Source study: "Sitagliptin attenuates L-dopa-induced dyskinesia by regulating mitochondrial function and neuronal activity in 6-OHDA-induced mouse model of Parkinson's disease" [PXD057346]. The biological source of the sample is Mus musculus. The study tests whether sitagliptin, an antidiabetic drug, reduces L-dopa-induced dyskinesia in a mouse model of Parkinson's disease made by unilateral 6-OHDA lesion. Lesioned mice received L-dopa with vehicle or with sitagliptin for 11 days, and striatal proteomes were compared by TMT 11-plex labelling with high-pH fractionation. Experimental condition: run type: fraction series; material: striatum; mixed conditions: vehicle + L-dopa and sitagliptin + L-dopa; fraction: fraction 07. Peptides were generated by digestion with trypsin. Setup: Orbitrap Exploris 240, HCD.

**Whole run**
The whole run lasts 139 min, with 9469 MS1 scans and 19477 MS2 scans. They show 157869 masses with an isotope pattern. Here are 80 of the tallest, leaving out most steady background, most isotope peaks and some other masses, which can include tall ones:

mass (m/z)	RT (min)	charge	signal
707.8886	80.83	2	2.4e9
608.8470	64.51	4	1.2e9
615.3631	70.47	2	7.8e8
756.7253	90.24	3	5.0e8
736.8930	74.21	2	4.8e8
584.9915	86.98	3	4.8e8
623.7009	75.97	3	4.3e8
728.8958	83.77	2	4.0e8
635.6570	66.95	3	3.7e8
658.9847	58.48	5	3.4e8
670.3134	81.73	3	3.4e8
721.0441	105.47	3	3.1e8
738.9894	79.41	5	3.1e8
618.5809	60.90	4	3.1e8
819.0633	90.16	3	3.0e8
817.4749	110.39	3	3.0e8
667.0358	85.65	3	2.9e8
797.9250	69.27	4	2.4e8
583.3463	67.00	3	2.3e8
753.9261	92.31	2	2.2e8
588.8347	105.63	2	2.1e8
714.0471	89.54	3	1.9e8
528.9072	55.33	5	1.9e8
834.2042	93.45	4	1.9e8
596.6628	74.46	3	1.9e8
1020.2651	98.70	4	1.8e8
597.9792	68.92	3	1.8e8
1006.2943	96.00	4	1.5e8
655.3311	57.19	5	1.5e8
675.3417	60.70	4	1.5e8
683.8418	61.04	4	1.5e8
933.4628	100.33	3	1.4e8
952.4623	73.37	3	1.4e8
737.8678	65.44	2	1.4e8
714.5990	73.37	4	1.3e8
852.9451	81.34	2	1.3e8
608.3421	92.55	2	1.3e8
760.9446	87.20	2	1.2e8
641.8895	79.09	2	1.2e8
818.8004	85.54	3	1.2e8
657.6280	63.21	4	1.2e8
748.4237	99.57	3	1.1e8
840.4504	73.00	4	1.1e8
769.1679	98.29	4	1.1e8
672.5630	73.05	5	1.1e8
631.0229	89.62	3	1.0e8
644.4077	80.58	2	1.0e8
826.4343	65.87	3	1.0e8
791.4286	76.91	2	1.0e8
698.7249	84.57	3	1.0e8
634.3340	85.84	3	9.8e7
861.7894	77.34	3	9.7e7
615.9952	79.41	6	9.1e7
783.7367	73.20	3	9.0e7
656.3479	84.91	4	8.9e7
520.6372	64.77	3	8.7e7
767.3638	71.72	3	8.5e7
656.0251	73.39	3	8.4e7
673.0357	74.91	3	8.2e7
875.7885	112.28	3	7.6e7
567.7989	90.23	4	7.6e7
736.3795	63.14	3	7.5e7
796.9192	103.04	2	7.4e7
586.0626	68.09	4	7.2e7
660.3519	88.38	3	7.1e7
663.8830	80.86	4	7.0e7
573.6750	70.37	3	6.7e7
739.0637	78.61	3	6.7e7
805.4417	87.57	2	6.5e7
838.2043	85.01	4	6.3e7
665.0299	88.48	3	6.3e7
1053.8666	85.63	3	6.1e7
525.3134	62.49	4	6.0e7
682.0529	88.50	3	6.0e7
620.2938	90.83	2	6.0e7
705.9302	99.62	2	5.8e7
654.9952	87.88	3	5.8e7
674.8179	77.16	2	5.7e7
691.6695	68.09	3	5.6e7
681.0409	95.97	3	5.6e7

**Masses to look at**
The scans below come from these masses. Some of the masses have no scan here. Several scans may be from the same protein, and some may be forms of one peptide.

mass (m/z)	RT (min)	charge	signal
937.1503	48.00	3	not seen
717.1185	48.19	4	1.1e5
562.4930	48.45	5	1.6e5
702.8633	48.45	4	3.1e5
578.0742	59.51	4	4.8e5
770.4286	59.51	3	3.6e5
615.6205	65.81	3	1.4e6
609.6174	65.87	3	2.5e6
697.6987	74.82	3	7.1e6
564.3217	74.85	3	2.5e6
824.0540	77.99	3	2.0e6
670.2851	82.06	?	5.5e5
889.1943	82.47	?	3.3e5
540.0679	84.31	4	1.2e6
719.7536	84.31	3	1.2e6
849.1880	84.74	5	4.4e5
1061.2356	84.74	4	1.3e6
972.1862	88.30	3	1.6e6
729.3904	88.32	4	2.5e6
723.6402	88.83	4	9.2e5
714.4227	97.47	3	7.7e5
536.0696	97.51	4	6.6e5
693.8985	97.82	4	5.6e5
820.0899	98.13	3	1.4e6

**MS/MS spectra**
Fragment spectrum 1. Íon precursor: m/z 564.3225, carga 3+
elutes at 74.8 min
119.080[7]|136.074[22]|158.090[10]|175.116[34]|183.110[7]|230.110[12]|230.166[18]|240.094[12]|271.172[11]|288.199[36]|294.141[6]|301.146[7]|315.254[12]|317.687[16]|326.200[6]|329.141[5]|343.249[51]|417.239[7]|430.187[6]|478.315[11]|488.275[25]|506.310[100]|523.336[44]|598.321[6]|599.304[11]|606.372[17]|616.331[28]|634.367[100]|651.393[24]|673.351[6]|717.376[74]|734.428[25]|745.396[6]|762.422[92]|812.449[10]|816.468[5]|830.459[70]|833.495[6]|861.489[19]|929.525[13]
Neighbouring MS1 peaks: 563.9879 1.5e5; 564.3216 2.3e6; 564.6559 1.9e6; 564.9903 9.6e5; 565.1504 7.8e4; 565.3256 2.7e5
Shortlist:
- (tmt)-LYQQVLTQAELR - firm
Protein: Spectrin beta chain, erythrocytic (Sptb, P15508)
Identified fragments: 136.074 = Imm-Y, 158.090 = y1-NH3, 175.116 = y1, 230.110 = TQ internal, 230.166 = cleaved tag, 271.172 = y2-NH3, 288.199 = y2, 301.146 = TQA internal, 315.254 = a1, 329.141 = QAE internal, 343.249 = b1, 417.239 = y3, 430.187 = TQAE internal, 478.315 = a2, 488.275 = y4, 506.310 = b2, 598.321 = y5-H2O, 599.304 = y5-NH3, 606.372 = a3, 616.331 = y5, 634.367 = b3, 717.376 = y6, 734.428 = a4, 745.396 = b4-NH3, 762.422 = b4, 812.449 = y7-H2O, 830.459 = y7, 833.495 = a5, 861.489 = b5, 929.525 = y8

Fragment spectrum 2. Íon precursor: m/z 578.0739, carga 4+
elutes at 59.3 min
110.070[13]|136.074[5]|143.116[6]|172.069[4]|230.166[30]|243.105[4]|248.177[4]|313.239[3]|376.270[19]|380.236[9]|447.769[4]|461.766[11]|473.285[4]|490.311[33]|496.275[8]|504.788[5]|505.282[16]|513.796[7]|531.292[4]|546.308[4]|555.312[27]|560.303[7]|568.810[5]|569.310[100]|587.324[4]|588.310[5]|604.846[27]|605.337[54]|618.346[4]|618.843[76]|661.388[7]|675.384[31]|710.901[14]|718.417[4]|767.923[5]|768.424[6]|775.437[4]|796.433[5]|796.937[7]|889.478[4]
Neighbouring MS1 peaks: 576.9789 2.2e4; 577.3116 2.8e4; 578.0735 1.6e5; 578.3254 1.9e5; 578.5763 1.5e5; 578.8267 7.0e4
Shortlist:
- (tmt)-DGK(tmt)YSQVLANGLDNK(tmt) - firm
Protein: Small ribosomal subunit protein uS13 (Rps18, P62270)
Identified fragments: 136.074 = Imm-Y, 172.069 = NG internal, 230.166 = cleaved tag, 243.105 = ANG internal, 376.270 = y1, 380.236 = b3 2+, 461.766 = b4 2+, 473.285 = y2-NH3, 490.311 = y2, 496.275 = b5-H2O 2+, 505.282 = b5 2+, 560.303 = b6-H2O 2+, 569.310 = b6 2+, 587.324 = y3-H2O, 588.310 = y3-NH3, 605.337 = y3, 618.843 = b7 2+, 675.384 = b8 2+, 710.901 = b9 2+, 718.417 = y4, 767.923 = b10 2+, 768.424 = b10 2+ iso1, 775.437 = y5, 796.433 = b11 2+, 796.937 = b11 2+ iso1, 889.478 = y6

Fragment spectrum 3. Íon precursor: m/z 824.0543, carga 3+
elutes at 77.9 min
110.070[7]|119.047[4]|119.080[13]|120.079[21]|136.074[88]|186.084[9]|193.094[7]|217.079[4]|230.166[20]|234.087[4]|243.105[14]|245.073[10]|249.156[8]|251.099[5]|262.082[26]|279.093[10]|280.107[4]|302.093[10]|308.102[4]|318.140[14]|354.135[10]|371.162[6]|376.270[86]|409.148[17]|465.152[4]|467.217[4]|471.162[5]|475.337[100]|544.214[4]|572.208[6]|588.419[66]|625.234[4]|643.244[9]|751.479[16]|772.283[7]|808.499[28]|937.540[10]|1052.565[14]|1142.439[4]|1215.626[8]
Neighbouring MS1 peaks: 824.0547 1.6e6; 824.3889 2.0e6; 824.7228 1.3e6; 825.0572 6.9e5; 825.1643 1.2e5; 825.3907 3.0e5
Shortlist:
- TC(cam)FYAEQGGQIYDEGYLVK(tmt) - firm
Protein: Alanine--tRNA ligase, cytoplasmic (Aars1, Q8BGQ7)
Identified fragments: 120.079 = Imm-F, 136.074 = Imm-Y, 186.084 = QG internal, 217.079 = DE-CO internal, 230.166 = cleaved tag, 234.087 = a2, 243.105 = QGG internal, 245.073 = DE internal, 251.099 = YD-CO internal, 262.082 = b2, 279.093 = YD internal, 280.107 = C(cam)F-CO internal, 302.093 = DEG internal, 308.102 = C(cam)F internal, 371.162 = QGGQ internal, 376.270 = y1, 409.148 = b3, 465.152 = YDEG internal, 471.162 = C(cam)FY internal, 475.337 = y2, 544.214 = a4, 572.208 = b4, 588.419 = y3, 625.234 = b5-H2O, 643.244 = b5, 751.479 = y4, 772.283 = b6, 808.499 = y5, 937.540 = y6, 1052.565 = y7, 1142.439 = b10, 1215.626 = y8

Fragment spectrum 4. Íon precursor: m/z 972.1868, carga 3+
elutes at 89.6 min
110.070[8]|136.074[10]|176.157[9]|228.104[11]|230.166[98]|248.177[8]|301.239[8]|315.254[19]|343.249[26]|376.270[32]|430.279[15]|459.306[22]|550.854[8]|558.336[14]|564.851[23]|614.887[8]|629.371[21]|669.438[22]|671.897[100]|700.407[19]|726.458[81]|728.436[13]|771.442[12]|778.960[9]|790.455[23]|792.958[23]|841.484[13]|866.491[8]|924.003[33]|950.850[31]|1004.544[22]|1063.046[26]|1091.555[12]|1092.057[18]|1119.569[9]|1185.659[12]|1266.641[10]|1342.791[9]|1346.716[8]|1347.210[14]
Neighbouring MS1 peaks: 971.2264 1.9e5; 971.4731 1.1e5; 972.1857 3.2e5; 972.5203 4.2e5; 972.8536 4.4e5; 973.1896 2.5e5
Shortlist:
- (tmt)-ISQAAAK(tmt)VDIEFDYDGPLM(ox)K(tmt) - firm
Protein: 4-aminobutyrate aminotransferase, mitochondrial (Abat, P61922)
Identified fragments: 136.074 = Imm-Y, 230.166 = cleaved tag, 315.254 = a1, 343.249 = b1, 376.270 = y1, 430.279 = b2, 459.306 = y2-CH4SO, 558.336 = b3, 564.851 = b7 2+, 629.371 = b4, 669.438 = y4-CH4SO, 671.897 = b9 2+, 700.407 = b5, 726.458 = y5-CH4SO, 728.436 = b10 2+, 771.442 = b6, 790.455 = y5, 792.958 = b11 2+, 841.484 = y6-CH4SO, 866.491 = b12 2+, 924.003 = b13 2+, 950.850 = parent-CH4SO 3+, 1004.544 = y7-CH4SO, 1063.046 = b15 2+, 1091.555 = b16 2+, 1092.057 = b16 2+ iso1, 1119.569 = y8-CH4SO, 1266.641 = y9-CH4SO, 1342.791 = b9

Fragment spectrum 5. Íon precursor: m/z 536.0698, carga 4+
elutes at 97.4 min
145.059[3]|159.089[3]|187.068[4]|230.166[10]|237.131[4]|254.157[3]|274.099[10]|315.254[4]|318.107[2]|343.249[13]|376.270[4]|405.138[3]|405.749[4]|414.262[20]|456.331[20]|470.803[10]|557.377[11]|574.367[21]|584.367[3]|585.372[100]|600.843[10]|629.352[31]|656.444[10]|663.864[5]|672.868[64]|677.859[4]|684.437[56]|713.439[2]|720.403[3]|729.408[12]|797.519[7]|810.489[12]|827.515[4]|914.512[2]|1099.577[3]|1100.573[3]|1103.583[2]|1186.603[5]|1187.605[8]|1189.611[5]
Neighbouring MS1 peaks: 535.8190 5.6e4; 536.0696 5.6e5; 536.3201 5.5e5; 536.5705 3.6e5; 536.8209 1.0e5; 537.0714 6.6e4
Shortlist:
- (tmt)-LLEVLSGEMLPRPTK(tmt) - firm
Protein: Spectrin beta chain, erythrocytic (Sptb, P15508)
Identified fragments: 145.059 = SG internal, 187.068 = GE internal, 230.166 = cleaved tag, 254.157 = PR internal, 274.099 = SGE internal, 315.254 = a1, 318.107 = GEM internal, 343.249 = b1, 376.270 = y1, 405.138 = SGEM internal, 405.749 = y5-NH3 2+, 414.262 = y5 2+, 456.331 = b2, 470.803 = y6 2+, 557.377 = a3, 574.367 = y3, 585.372 = b3, 600.843 = y8 2+, 629.352 = y9 2+, 656.444 = a4, 663.864 = y10-H2O 2+, 672.868 = y10 2+, 684.437 = b4, 713.439 = y4-NH3, 720.403 = y11-H2O 2+, 729.408 = y11 2+, 797.519 = b5, 810.489 = y5-NH3, 827.515 = y5

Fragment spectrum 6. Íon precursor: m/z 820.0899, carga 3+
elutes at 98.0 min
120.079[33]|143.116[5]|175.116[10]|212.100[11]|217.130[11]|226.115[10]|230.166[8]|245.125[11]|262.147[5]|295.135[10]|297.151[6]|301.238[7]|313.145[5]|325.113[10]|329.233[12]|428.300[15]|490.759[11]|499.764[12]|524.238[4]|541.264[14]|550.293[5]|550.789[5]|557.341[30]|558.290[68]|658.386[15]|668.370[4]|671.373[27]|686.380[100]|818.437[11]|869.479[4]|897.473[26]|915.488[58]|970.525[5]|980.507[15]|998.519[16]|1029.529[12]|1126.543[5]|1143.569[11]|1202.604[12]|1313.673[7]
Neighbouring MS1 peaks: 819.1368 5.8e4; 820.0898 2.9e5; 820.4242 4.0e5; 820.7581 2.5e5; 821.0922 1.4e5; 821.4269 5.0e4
Shortlist:
- (tmt)-VVEEPNTFGLNNPFLPQASR - firm
Protein: N-acetylglucosamine-1-phosphotransferase subunit gamma (Gnptg, Q6S5C2)
Identified fragments: 120.079 = Imm-F, 175.116 = y1, 212.100 = PN internal, 217.130 = PF-CO internal, 226.115 = PQ internal, 230.166 = cleaved tag, 245.125 = PF internal, 262.147 = y2, 295.135 = PNT-H2O internal, 297.151 = PQA internal, 301.238 = a1, 313.145 = PNT internal, 329.233 = b1, 428.300 = b2, 541.264 = y5-NH3, 557.341 = b3, 558.290 = y5, 658.386 = a4, 668.370 = b4-H2O, 671.373 = y6, 686.380 = b4, 818.437 = y7, 869.479 = a6, 897.473 = b6, 915.488 = y8, 970.525 = a7, 980.507 = b7-H2O, 998.519 = b7, 1029.529 = y9, 1126.543 = y10-NH3, 1143.569 = y10, 1202.604 = b9, 1313.673 = y12

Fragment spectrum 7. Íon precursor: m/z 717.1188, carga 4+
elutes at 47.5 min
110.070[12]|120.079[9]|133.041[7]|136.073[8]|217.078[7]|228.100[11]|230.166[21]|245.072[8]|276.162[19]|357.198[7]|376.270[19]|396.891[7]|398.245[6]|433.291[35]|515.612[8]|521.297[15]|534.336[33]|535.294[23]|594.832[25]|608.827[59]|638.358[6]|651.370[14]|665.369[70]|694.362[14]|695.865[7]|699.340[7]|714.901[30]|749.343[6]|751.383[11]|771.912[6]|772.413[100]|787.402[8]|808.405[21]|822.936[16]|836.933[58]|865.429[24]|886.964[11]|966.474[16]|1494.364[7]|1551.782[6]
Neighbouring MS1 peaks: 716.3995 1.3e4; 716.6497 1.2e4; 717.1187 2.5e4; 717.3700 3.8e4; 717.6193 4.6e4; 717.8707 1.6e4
Shortlist:
- (tmt)-K(tmt)H(cam)GC(cam)AFLVDEVQTGGGC(cam)TGK(tmt) - fair
Protein: 4-aminobutyrate aminotransferase, mitochondrial (Abat, P61922), if the peptide is right
Identified fragments: 110.070 = Imm-H, 120.079 = Imm-F, 133.041 = Imm-C(cam), 217.078 = DE-CO internal, 230.166 = cleaved tag, 245.072 = DE internal, 357.198 = b5 3+, 376.270 = y1, 433.291 = y2, 534.336 = y3, 535.294 = b5 2+, 608.827 = b6 2+, 665.369 = b7 2+, 694.362 = y4, 714.901 = b8 2+, 751.383 = y5, 772.413 = b9 2+, 808.405 = y6, 836.933 = b10 2+, 865.429 = y7, 966.474 = y8

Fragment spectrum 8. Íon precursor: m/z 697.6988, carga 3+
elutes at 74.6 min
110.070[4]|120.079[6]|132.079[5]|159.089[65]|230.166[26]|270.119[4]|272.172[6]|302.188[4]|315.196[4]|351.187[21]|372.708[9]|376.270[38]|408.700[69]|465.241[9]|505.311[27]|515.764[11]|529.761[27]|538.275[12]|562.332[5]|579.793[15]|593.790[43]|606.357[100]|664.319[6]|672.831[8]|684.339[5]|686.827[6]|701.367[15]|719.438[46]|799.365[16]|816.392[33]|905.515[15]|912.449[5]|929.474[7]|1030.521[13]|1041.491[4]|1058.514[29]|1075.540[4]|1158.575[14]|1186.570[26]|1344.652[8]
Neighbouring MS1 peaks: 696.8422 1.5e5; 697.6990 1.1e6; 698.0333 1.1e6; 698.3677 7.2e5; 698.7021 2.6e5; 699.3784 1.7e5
Shortlist:
- (tmt)-READDLEQWITEK(tmt) - firm
Protein: Spectrin beta chain, erythrocytic (Sptb, P15508)
Identified fragments: 159.089 = Imm-W, 230.166 = cleaved tag, 351.187 = b4 2+, 376.270 = y1, 408.700 = b5 2+, 465.241 = b6 2+, 505.311 = y2, 529.761 = b7 2+, 593.790 = b8 2+, 606.357 = y3, 684.339 = b4-NH3, 686.827 = b9 2+, 701.367 = b4, 719.438 = y4, 799.365 = b5-NH3, 816.392 = b5, 905.515 = y5, 912.449 = b6-NH3, 929.474 = b6, 1030.521 = a7, 1041.491 = b7-NH3, 1058.514 = b7, 1158.575 = a8, 1186.570 = b8

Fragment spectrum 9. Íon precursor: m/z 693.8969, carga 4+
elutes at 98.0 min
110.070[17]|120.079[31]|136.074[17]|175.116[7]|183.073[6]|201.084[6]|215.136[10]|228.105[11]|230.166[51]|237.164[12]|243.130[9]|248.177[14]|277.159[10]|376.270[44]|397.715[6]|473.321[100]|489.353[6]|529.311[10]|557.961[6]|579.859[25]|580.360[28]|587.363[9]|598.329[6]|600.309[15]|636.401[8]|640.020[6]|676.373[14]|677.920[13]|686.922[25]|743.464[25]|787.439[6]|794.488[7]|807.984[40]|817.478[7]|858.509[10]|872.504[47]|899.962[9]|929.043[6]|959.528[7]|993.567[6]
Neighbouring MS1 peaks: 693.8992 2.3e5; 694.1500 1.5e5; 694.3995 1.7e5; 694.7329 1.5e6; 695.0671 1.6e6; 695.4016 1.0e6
Shortlist:
- (tmt)-LVFK(tmt)PDLTLEEIEAENPK(tmt) - firm
Protein: Beta-1,4-galactosyltransferase 4 (B4galt4, Q9JJ04)
Identified fragments: 120.079 = Imm-F, 183.073 = EA-H2O internal, 201.084 = EA internal, 215.136 = LT internal, 230.166 = cleaved tag, 237.164 = y2 2+, 243.130 = LE internal, 376.270 = y1, 473.321 = y2, 579.859 = b6 2+, 580.360 = b6 2+ iso1, 587.363 = y3, 636.401 = b7 2+, 677.920 = b8-H2O 2+, 686.922 = b8 2+, 743.464 = b9 2+, 787.439 = y5, 807.984 = b10 2+, 872.504 = b11 2+, 929.043 = b12 2+, 993.567 = b13 2+

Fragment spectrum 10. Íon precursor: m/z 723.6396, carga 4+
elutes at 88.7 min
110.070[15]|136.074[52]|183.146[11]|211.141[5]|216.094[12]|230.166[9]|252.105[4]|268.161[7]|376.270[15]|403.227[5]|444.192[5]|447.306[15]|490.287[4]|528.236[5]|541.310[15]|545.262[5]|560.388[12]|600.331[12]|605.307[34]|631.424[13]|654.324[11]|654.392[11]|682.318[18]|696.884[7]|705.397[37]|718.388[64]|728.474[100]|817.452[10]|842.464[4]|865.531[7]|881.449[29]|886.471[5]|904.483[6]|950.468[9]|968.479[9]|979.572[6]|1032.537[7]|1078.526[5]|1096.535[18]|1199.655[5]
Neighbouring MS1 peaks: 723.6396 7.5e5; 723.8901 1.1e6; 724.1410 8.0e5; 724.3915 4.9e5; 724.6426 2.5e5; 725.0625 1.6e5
Shortlist:
- (tmt)-M(ox)LDLYSQISSVPIGYNHPALAK(tmt) - firm
Protein: 4-aminobutyrate aminotransferase, mitochondrial (Abat, P61922)
Identified fragments: 110.070 = Imm-H, 136.074 = Imm-Y, 183.146 = PI-CO internal, 211.141 = PI internal, 216.094 = SQ internal, 230.166 = cleaved tag, 252.105 = NH internal, 268.161 = PIG internal, 376.270 = y1, 447.306 = y2, 490.287 = b2, 541.310 = b3-CH4SO, 545.262 = PIGYN internal, 560.388 = y3, 600.331 = y9 2+, 605.307 = b3, 631.424 = y4, 654.392 = b4-CH4SO, 682.318 = PIGYNH internal, 696.884 = y11-NH3 2+, 705.397 = y11 2+, 718.388 = b4, 728.474 = y5, 817.452 = b5-CH4SO, 865.531 = y6, 881.449 = b5, 904.483 = b6-CH4SO, 950.468 = b6-H2O, 968.479 = b6, 979.572 = y7, 1032.537 = b7-CH4SO, 1078.526 = b7-H2O, 1096.535 = b7, 1199.655 = y9

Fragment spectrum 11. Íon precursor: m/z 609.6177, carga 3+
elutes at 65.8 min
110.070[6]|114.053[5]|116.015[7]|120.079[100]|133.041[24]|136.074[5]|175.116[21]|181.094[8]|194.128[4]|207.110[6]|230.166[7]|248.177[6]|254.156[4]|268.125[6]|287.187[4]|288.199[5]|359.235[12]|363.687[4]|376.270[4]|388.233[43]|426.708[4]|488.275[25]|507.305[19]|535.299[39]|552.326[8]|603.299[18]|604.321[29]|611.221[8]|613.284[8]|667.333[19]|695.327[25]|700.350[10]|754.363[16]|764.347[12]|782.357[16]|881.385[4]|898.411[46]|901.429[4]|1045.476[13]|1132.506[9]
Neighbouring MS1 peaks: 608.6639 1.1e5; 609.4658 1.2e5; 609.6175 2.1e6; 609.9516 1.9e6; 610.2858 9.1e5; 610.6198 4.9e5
Shortlist:
- (tmt)-GTFC(cam)SFDT(-h2o)PDEAIR - tentative
- (tmt)-GTFC(cam)SFD(-h2o)TPDEAIR - speculative
The doubt is over which residue is modified.
Protein: 4-aminobutyrate aminotransferase, mitochondrial (Abat, P61922)
Identified fragments, assuming the first: 120.079 = Imm-F, 133.041 = Imm-C(cam), 175.116 = y1, 181.094 = T(-h2o)P internal, 230.166 = cleaved tag, 287.187 = b1, 288.199 = y2, 359.235 = y3, 388.233 = b2, 488.275 = y4, 507.305 = a3, 535.299 = b3, 603.299 = y5, 667.333 = a4, 695.327 = b4, 700.350 = y6, 754.363 = a5, 764.347 = b5-H2O, 782.357 = b5, 881.385 = y8-NH3, 898.411 = y8, 1045.476 = y9, 1132.506 = y10

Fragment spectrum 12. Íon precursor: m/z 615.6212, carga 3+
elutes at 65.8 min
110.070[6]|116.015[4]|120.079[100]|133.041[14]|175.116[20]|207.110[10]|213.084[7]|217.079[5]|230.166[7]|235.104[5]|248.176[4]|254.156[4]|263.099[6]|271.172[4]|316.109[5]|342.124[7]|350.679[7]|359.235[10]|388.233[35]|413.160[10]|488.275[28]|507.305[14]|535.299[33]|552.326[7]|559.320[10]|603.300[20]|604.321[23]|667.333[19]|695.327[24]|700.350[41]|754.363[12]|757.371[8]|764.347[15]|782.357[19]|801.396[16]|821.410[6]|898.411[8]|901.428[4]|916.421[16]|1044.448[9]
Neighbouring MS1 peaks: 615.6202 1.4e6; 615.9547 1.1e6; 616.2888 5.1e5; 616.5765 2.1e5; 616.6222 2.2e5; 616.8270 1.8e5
Shortlist:
- (tmt)-GTFC(cam)SFDTPDEAIR - firm
Protein: 4-aminobutyrate aminotransferase, mitochondrial (Abat, P61922)
Identified fragments: 120.079 = Imm-F, 133.041 = Imm-C(cam), 175.116 = y1, 207.110 = SF-CO internal, 213.084 = PD internal, 217.079 = DT internal, 230.166 = cleaved tag, 235.104 = SF internal, 263.099 = FD internal, 271.172 = y2-NH3, 316.109 = DEA internal, 342.124 = PDE internal, 350.679 = y6 2+, 359.235 = y3, 388.233 = b2, 413.160 = PDEA internal, 488.275 = y4, 507.305 = a3, 535.299 = b3, 603.300 = y5, 667.333 = a4, 695.327 = b4, 700.350 = y6, 754.363 = a5, 764.347 = b5-H2O, 782.357 = b5, 801.396 = y7, 898.411 = y8-H2O, 916.421 = y8, 1044.448 = b7

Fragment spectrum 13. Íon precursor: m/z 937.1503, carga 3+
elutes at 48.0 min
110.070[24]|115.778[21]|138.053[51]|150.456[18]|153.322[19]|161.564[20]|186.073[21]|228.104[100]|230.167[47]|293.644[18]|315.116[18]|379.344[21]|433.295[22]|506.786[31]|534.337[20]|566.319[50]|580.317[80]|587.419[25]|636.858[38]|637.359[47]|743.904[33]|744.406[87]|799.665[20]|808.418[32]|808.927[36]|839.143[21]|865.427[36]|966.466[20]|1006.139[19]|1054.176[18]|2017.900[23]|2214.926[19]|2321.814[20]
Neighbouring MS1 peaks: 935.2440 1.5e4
Shortlist:
- (tmt)-K(tmt)HGC(cam)AFLVDEVQTGGGC(cam)TGK(tmt) with an M+1 precursor - good
Protein: 4-aminobutyrate aminotransferase, mitochondrial (Abat, P61922)
Identified fragments: 110.070 = Imm-H, 230.167 = cleaved tag, 433.295 = y2, 506.786 = b5 2+, 534.337 = y3, 580.317 = b6 2+, 587.419 = b1, 636.858 = b7 2+, 637.359 = b7 2+ iso1, 743.904 = b9 2+, 744.406 = b9 2+ iso1, 865.427 = y7, 966.466 = y8

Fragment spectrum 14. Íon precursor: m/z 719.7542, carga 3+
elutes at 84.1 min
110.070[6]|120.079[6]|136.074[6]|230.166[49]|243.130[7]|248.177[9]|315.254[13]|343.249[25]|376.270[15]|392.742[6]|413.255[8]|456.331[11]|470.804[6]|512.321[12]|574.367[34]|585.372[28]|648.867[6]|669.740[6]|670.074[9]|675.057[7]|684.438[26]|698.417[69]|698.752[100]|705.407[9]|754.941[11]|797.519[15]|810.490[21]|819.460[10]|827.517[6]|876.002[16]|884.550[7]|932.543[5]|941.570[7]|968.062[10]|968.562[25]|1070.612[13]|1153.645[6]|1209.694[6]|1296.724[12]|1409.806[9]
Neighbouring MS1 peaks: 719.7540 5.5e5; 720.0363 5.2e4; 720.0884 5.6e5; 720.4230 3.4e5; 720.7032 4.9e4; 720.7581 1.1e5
Against scan 5, the neutral mass is about 15.99 Da heavier. Recurring here: scan 5's b2, b3, b4, b5, y1, y3, y5 and y6 2+.
Shortlist:
- (tmt)-LLEVLSGEM(ox)LPRPTK(tmt) - firm
Protein: Spectrin beta chain, erythrocytic (Sptb, P15508)
Identified fragments: 230.166 = cleaved tag, 315.254 = a1, 343.249 = b1, 376.270 = y1, 456.331 = b2, 470.804 = y6 2+, 574.367 = y3, 585.372 = b3, 684.438 = b4, 698.417 = parent-CH4SO 3+, 698.752 = parent-CH4SO 3+ iso1, 797.519 = b5, 810.490 = y5-NH3, 827.517 = y5, 884.550 = b6, 941.570 = b7, 1070.612 = b8, 1153.645 = b9-CH4SO, 1209.694 = y9-CH4SO, 1296.724 = y10-CH4SO, 1409.806 = y11-CH4SO

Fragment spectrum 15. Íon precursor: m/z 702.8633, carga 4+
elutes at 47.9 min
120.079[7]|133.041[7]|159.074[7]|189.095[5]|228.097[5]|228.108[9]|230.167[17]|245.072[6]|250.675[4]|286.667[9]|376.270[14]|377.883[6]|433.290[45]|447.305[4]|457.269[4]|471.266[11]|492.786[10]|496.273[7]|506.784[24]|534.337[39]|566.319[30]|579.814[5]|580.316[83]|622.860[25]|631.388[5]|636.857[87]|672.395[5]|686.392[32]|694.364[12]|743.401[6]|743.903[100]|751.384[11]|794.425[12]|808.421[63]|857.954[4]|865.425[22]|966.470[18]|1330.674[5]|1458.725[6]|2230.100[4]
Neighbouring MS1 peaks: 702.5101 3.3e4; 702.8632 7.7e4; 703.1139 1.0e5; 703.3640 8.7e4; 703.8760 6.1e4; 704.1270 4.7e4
Shortlist:
- (tmt)-K(tmt)HGC(cam)AFLVDEVQTGGGC(cam)TGK(tmt) - firm
Protein: 4-aminobutyrate aminotransferase, mitochondrial (Abat, P61922)
Identified fragments: 120.079 = Imm-F, 133.041 = Imm-C(cam), 159.074 = TG internal, 230.167 = cleaved tag, 245.072 = DE internal, 376.270 = y1, 433.290 = y2, 471.266 = b4 2+, 496.273 = b9 3+, 506.784 = b5 2+, 534.337 = y3, 580.316 = b6 2+, 636.857 = b7 2+, 686.392 = b8 2+, 694.364 = y4, 743.903 = b9 2+, 751.384 = y5, 857.954 = b11 2+, 865.425 = y7, 966.470 = y8

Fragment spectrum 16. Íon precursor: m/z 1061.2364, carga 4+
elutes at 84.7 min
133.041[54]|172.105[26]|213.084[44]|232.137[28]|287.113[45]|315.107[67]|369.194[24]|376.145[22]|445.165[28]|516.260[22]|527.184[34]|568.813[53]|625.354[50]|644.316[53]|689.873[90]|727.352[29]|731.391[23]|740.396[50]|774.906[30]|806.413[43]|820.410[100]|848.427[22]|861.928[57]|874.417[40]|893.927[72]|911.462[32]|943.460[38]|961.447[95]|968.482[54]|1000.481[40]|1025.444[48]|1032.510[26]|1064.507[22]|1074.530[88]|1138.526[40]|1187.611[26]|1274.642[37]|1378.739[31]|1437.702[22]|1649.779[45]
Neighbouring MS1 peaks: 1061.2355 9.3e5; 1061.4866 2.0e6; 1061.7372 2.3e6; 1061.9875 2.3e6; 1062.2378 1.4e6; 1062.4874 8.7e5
Shortlist:
- (tmt)-GFSK(tmt)EELETC(cam)M(ox)VNQSPGC(cam)PDYSILSFM(ox)GAFHGR - good
Protein: 4-aminobutyrate aminotransferase, mitochondrial (Abat, P61922)
Identified fragments: 133.041 = Imm-C(cam), 213.084 = PD internal, 232.137 = y2, 315.107 = PGC(cam) internal, 369.194 = y3, 376.145 = PDY internal, 516.260 = y4, 527.184 = PGC(cam)PD internal, 568.813 = b6 2+, 625.354 = b7 2+, 644.316 = y6, 689.873 = b8 2+, 727.352 = y7-CH4SO, 731.391 = b9-H2O 2+, 740.396 = b9 2+, 820.410 = b10 2+, 874.417 = y8-CH4SO, 893.927 = b11 2+, 943.460 = b12 2+, 961.447 = y9-CH4SO, 1000.481 = b13 2+, 1025.444 = y9, 1064.507 = b14 2+, 1074.530 = y10-CH4SO, 1138.526 = y10, 1187.611 = y11-CH4SO, 1274.642 = y12-CH4SO, 1378.739 = b8, 1437.702 = y13-CH4SO, 1649.779 = y15-CH4SO

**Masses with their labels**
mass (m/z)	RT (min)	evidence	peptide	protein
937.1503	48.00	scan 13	(tmt)-K(tmt)HGC(cam)AFLVDEVQTGGGC(cam)TGK(tmt) with an M+1 precursor	Abat
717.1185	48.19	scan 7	(tmt)-K(tmt)H(cam)GC(cam)AFLVDEVQTGGGC(cam)TGK(tmt) (uncertain)	Abat, if the peptide is right
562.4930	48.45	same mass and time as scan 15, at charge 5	(tmt)-K(tmt)HGC(cam)AFLVDEVQTGGGC(cam)TGK(tmt)	Abat
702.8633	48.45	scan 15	(tmt)-K(tmt)HGC(cam)AFLVDEVQTGGGC(cam)TGK(tmt)	Abat
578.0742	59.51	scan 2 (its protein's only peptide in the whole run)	(tmt)-DGK(tmt)YSQVLANGLDNK(tmt)	Rps18 (rests on one peptide)
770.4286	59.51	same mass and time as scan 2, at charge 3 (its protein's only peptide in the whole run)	(tmt)-DGK(tmt)YSQVLANGLDNK(tmt)	Rps18 (rests on one peptide)
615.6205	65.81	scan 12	(tmt)-GTFC(cam)SFDTPDEAIR	Abat
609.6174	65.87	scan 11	(tmt)-GTFC(cam)SFDT(-h2o)PDEAIR (site uncertain)	Abat
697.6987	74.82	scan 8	(tmt)-READDLEQWITEK(tmt)	Sptb
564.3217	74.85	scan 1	(tmt)-LYQQVLTQAELR	Sptb
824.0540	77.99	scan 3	TC(cam)FYAEQGGQIYDEGYLVK(tmt)	Aars1
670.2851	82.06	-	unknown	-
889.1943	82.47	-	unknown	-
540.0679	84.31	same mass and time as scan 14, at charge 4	(tmt)-LLEVLSGEM(ox)LPRPTK(tmt)	Sptb
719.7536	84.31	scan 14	(tmt)-LLEVLSGEM(ox)LPRPTK(tmt)	Sptb
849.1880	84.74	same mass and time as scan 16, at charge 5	(tmt)-GFSK(tmt)EELETC(cam)M(ox)VNQSPGC(cam)PDYSILSFM(ox)GAFHGR	Abat
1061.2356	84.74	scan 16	(tmt)-GFSK(tmt)EELETC(cam)M(ox)VNQSPGC(cam)PDYSILSFM(ox)GAFHGR	Abat
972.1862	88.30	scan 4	(tmt)-ISQAAAK(tmt)VDIEFDYDGPLM(ox)K(tmt)	Abat
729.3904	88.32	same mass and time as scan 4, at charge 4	(tmt)-ISQAAAK(tmt)VDIEFDYDGPLM(ox)K(tmt)	Abat
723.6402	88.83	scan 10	(tmt)-M(ox)LDLYSQISSVPIGYNHPALAK(tmt)	Abat
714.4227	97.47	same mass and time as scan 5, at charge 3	(tmt)-LLEVLSGEMLPRPTK(tmt)	Sptb
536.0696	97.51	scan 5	(tmt)-LLEVLSGEMLPRPTK(tmt)	Sptb
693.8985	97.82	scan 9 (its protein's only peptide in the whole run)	(tmt)-LVFK(tmt)PDLTLEEIEAENPK(tmt)	B4galt4 (rests on one peptide)
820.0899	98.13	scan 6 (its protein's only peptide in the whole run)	(tmt)-VVEEPNTFGLNNPFLPQASR	Gnptg (rests on one peptide)

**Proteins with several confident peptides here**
- Scans 1, 5, 8 and 14: 3 peptides of Spectrin beta chain, erythrocytic (Sptb, P15508). These scans cover residues 91-105, 821-832 and 1689-1701 of its 2128 residues.
- Scans 4, 10, 11, 12, 13, 15 and 16: 5 peptides of 4-aminobutyrate aminotransferase, mitochondrial (Abat, P61922). These scans cover residues 28-47, 93-114, 188-220, 318-337 and 437-450 of its 500 residues. Scan 7 may belong here too.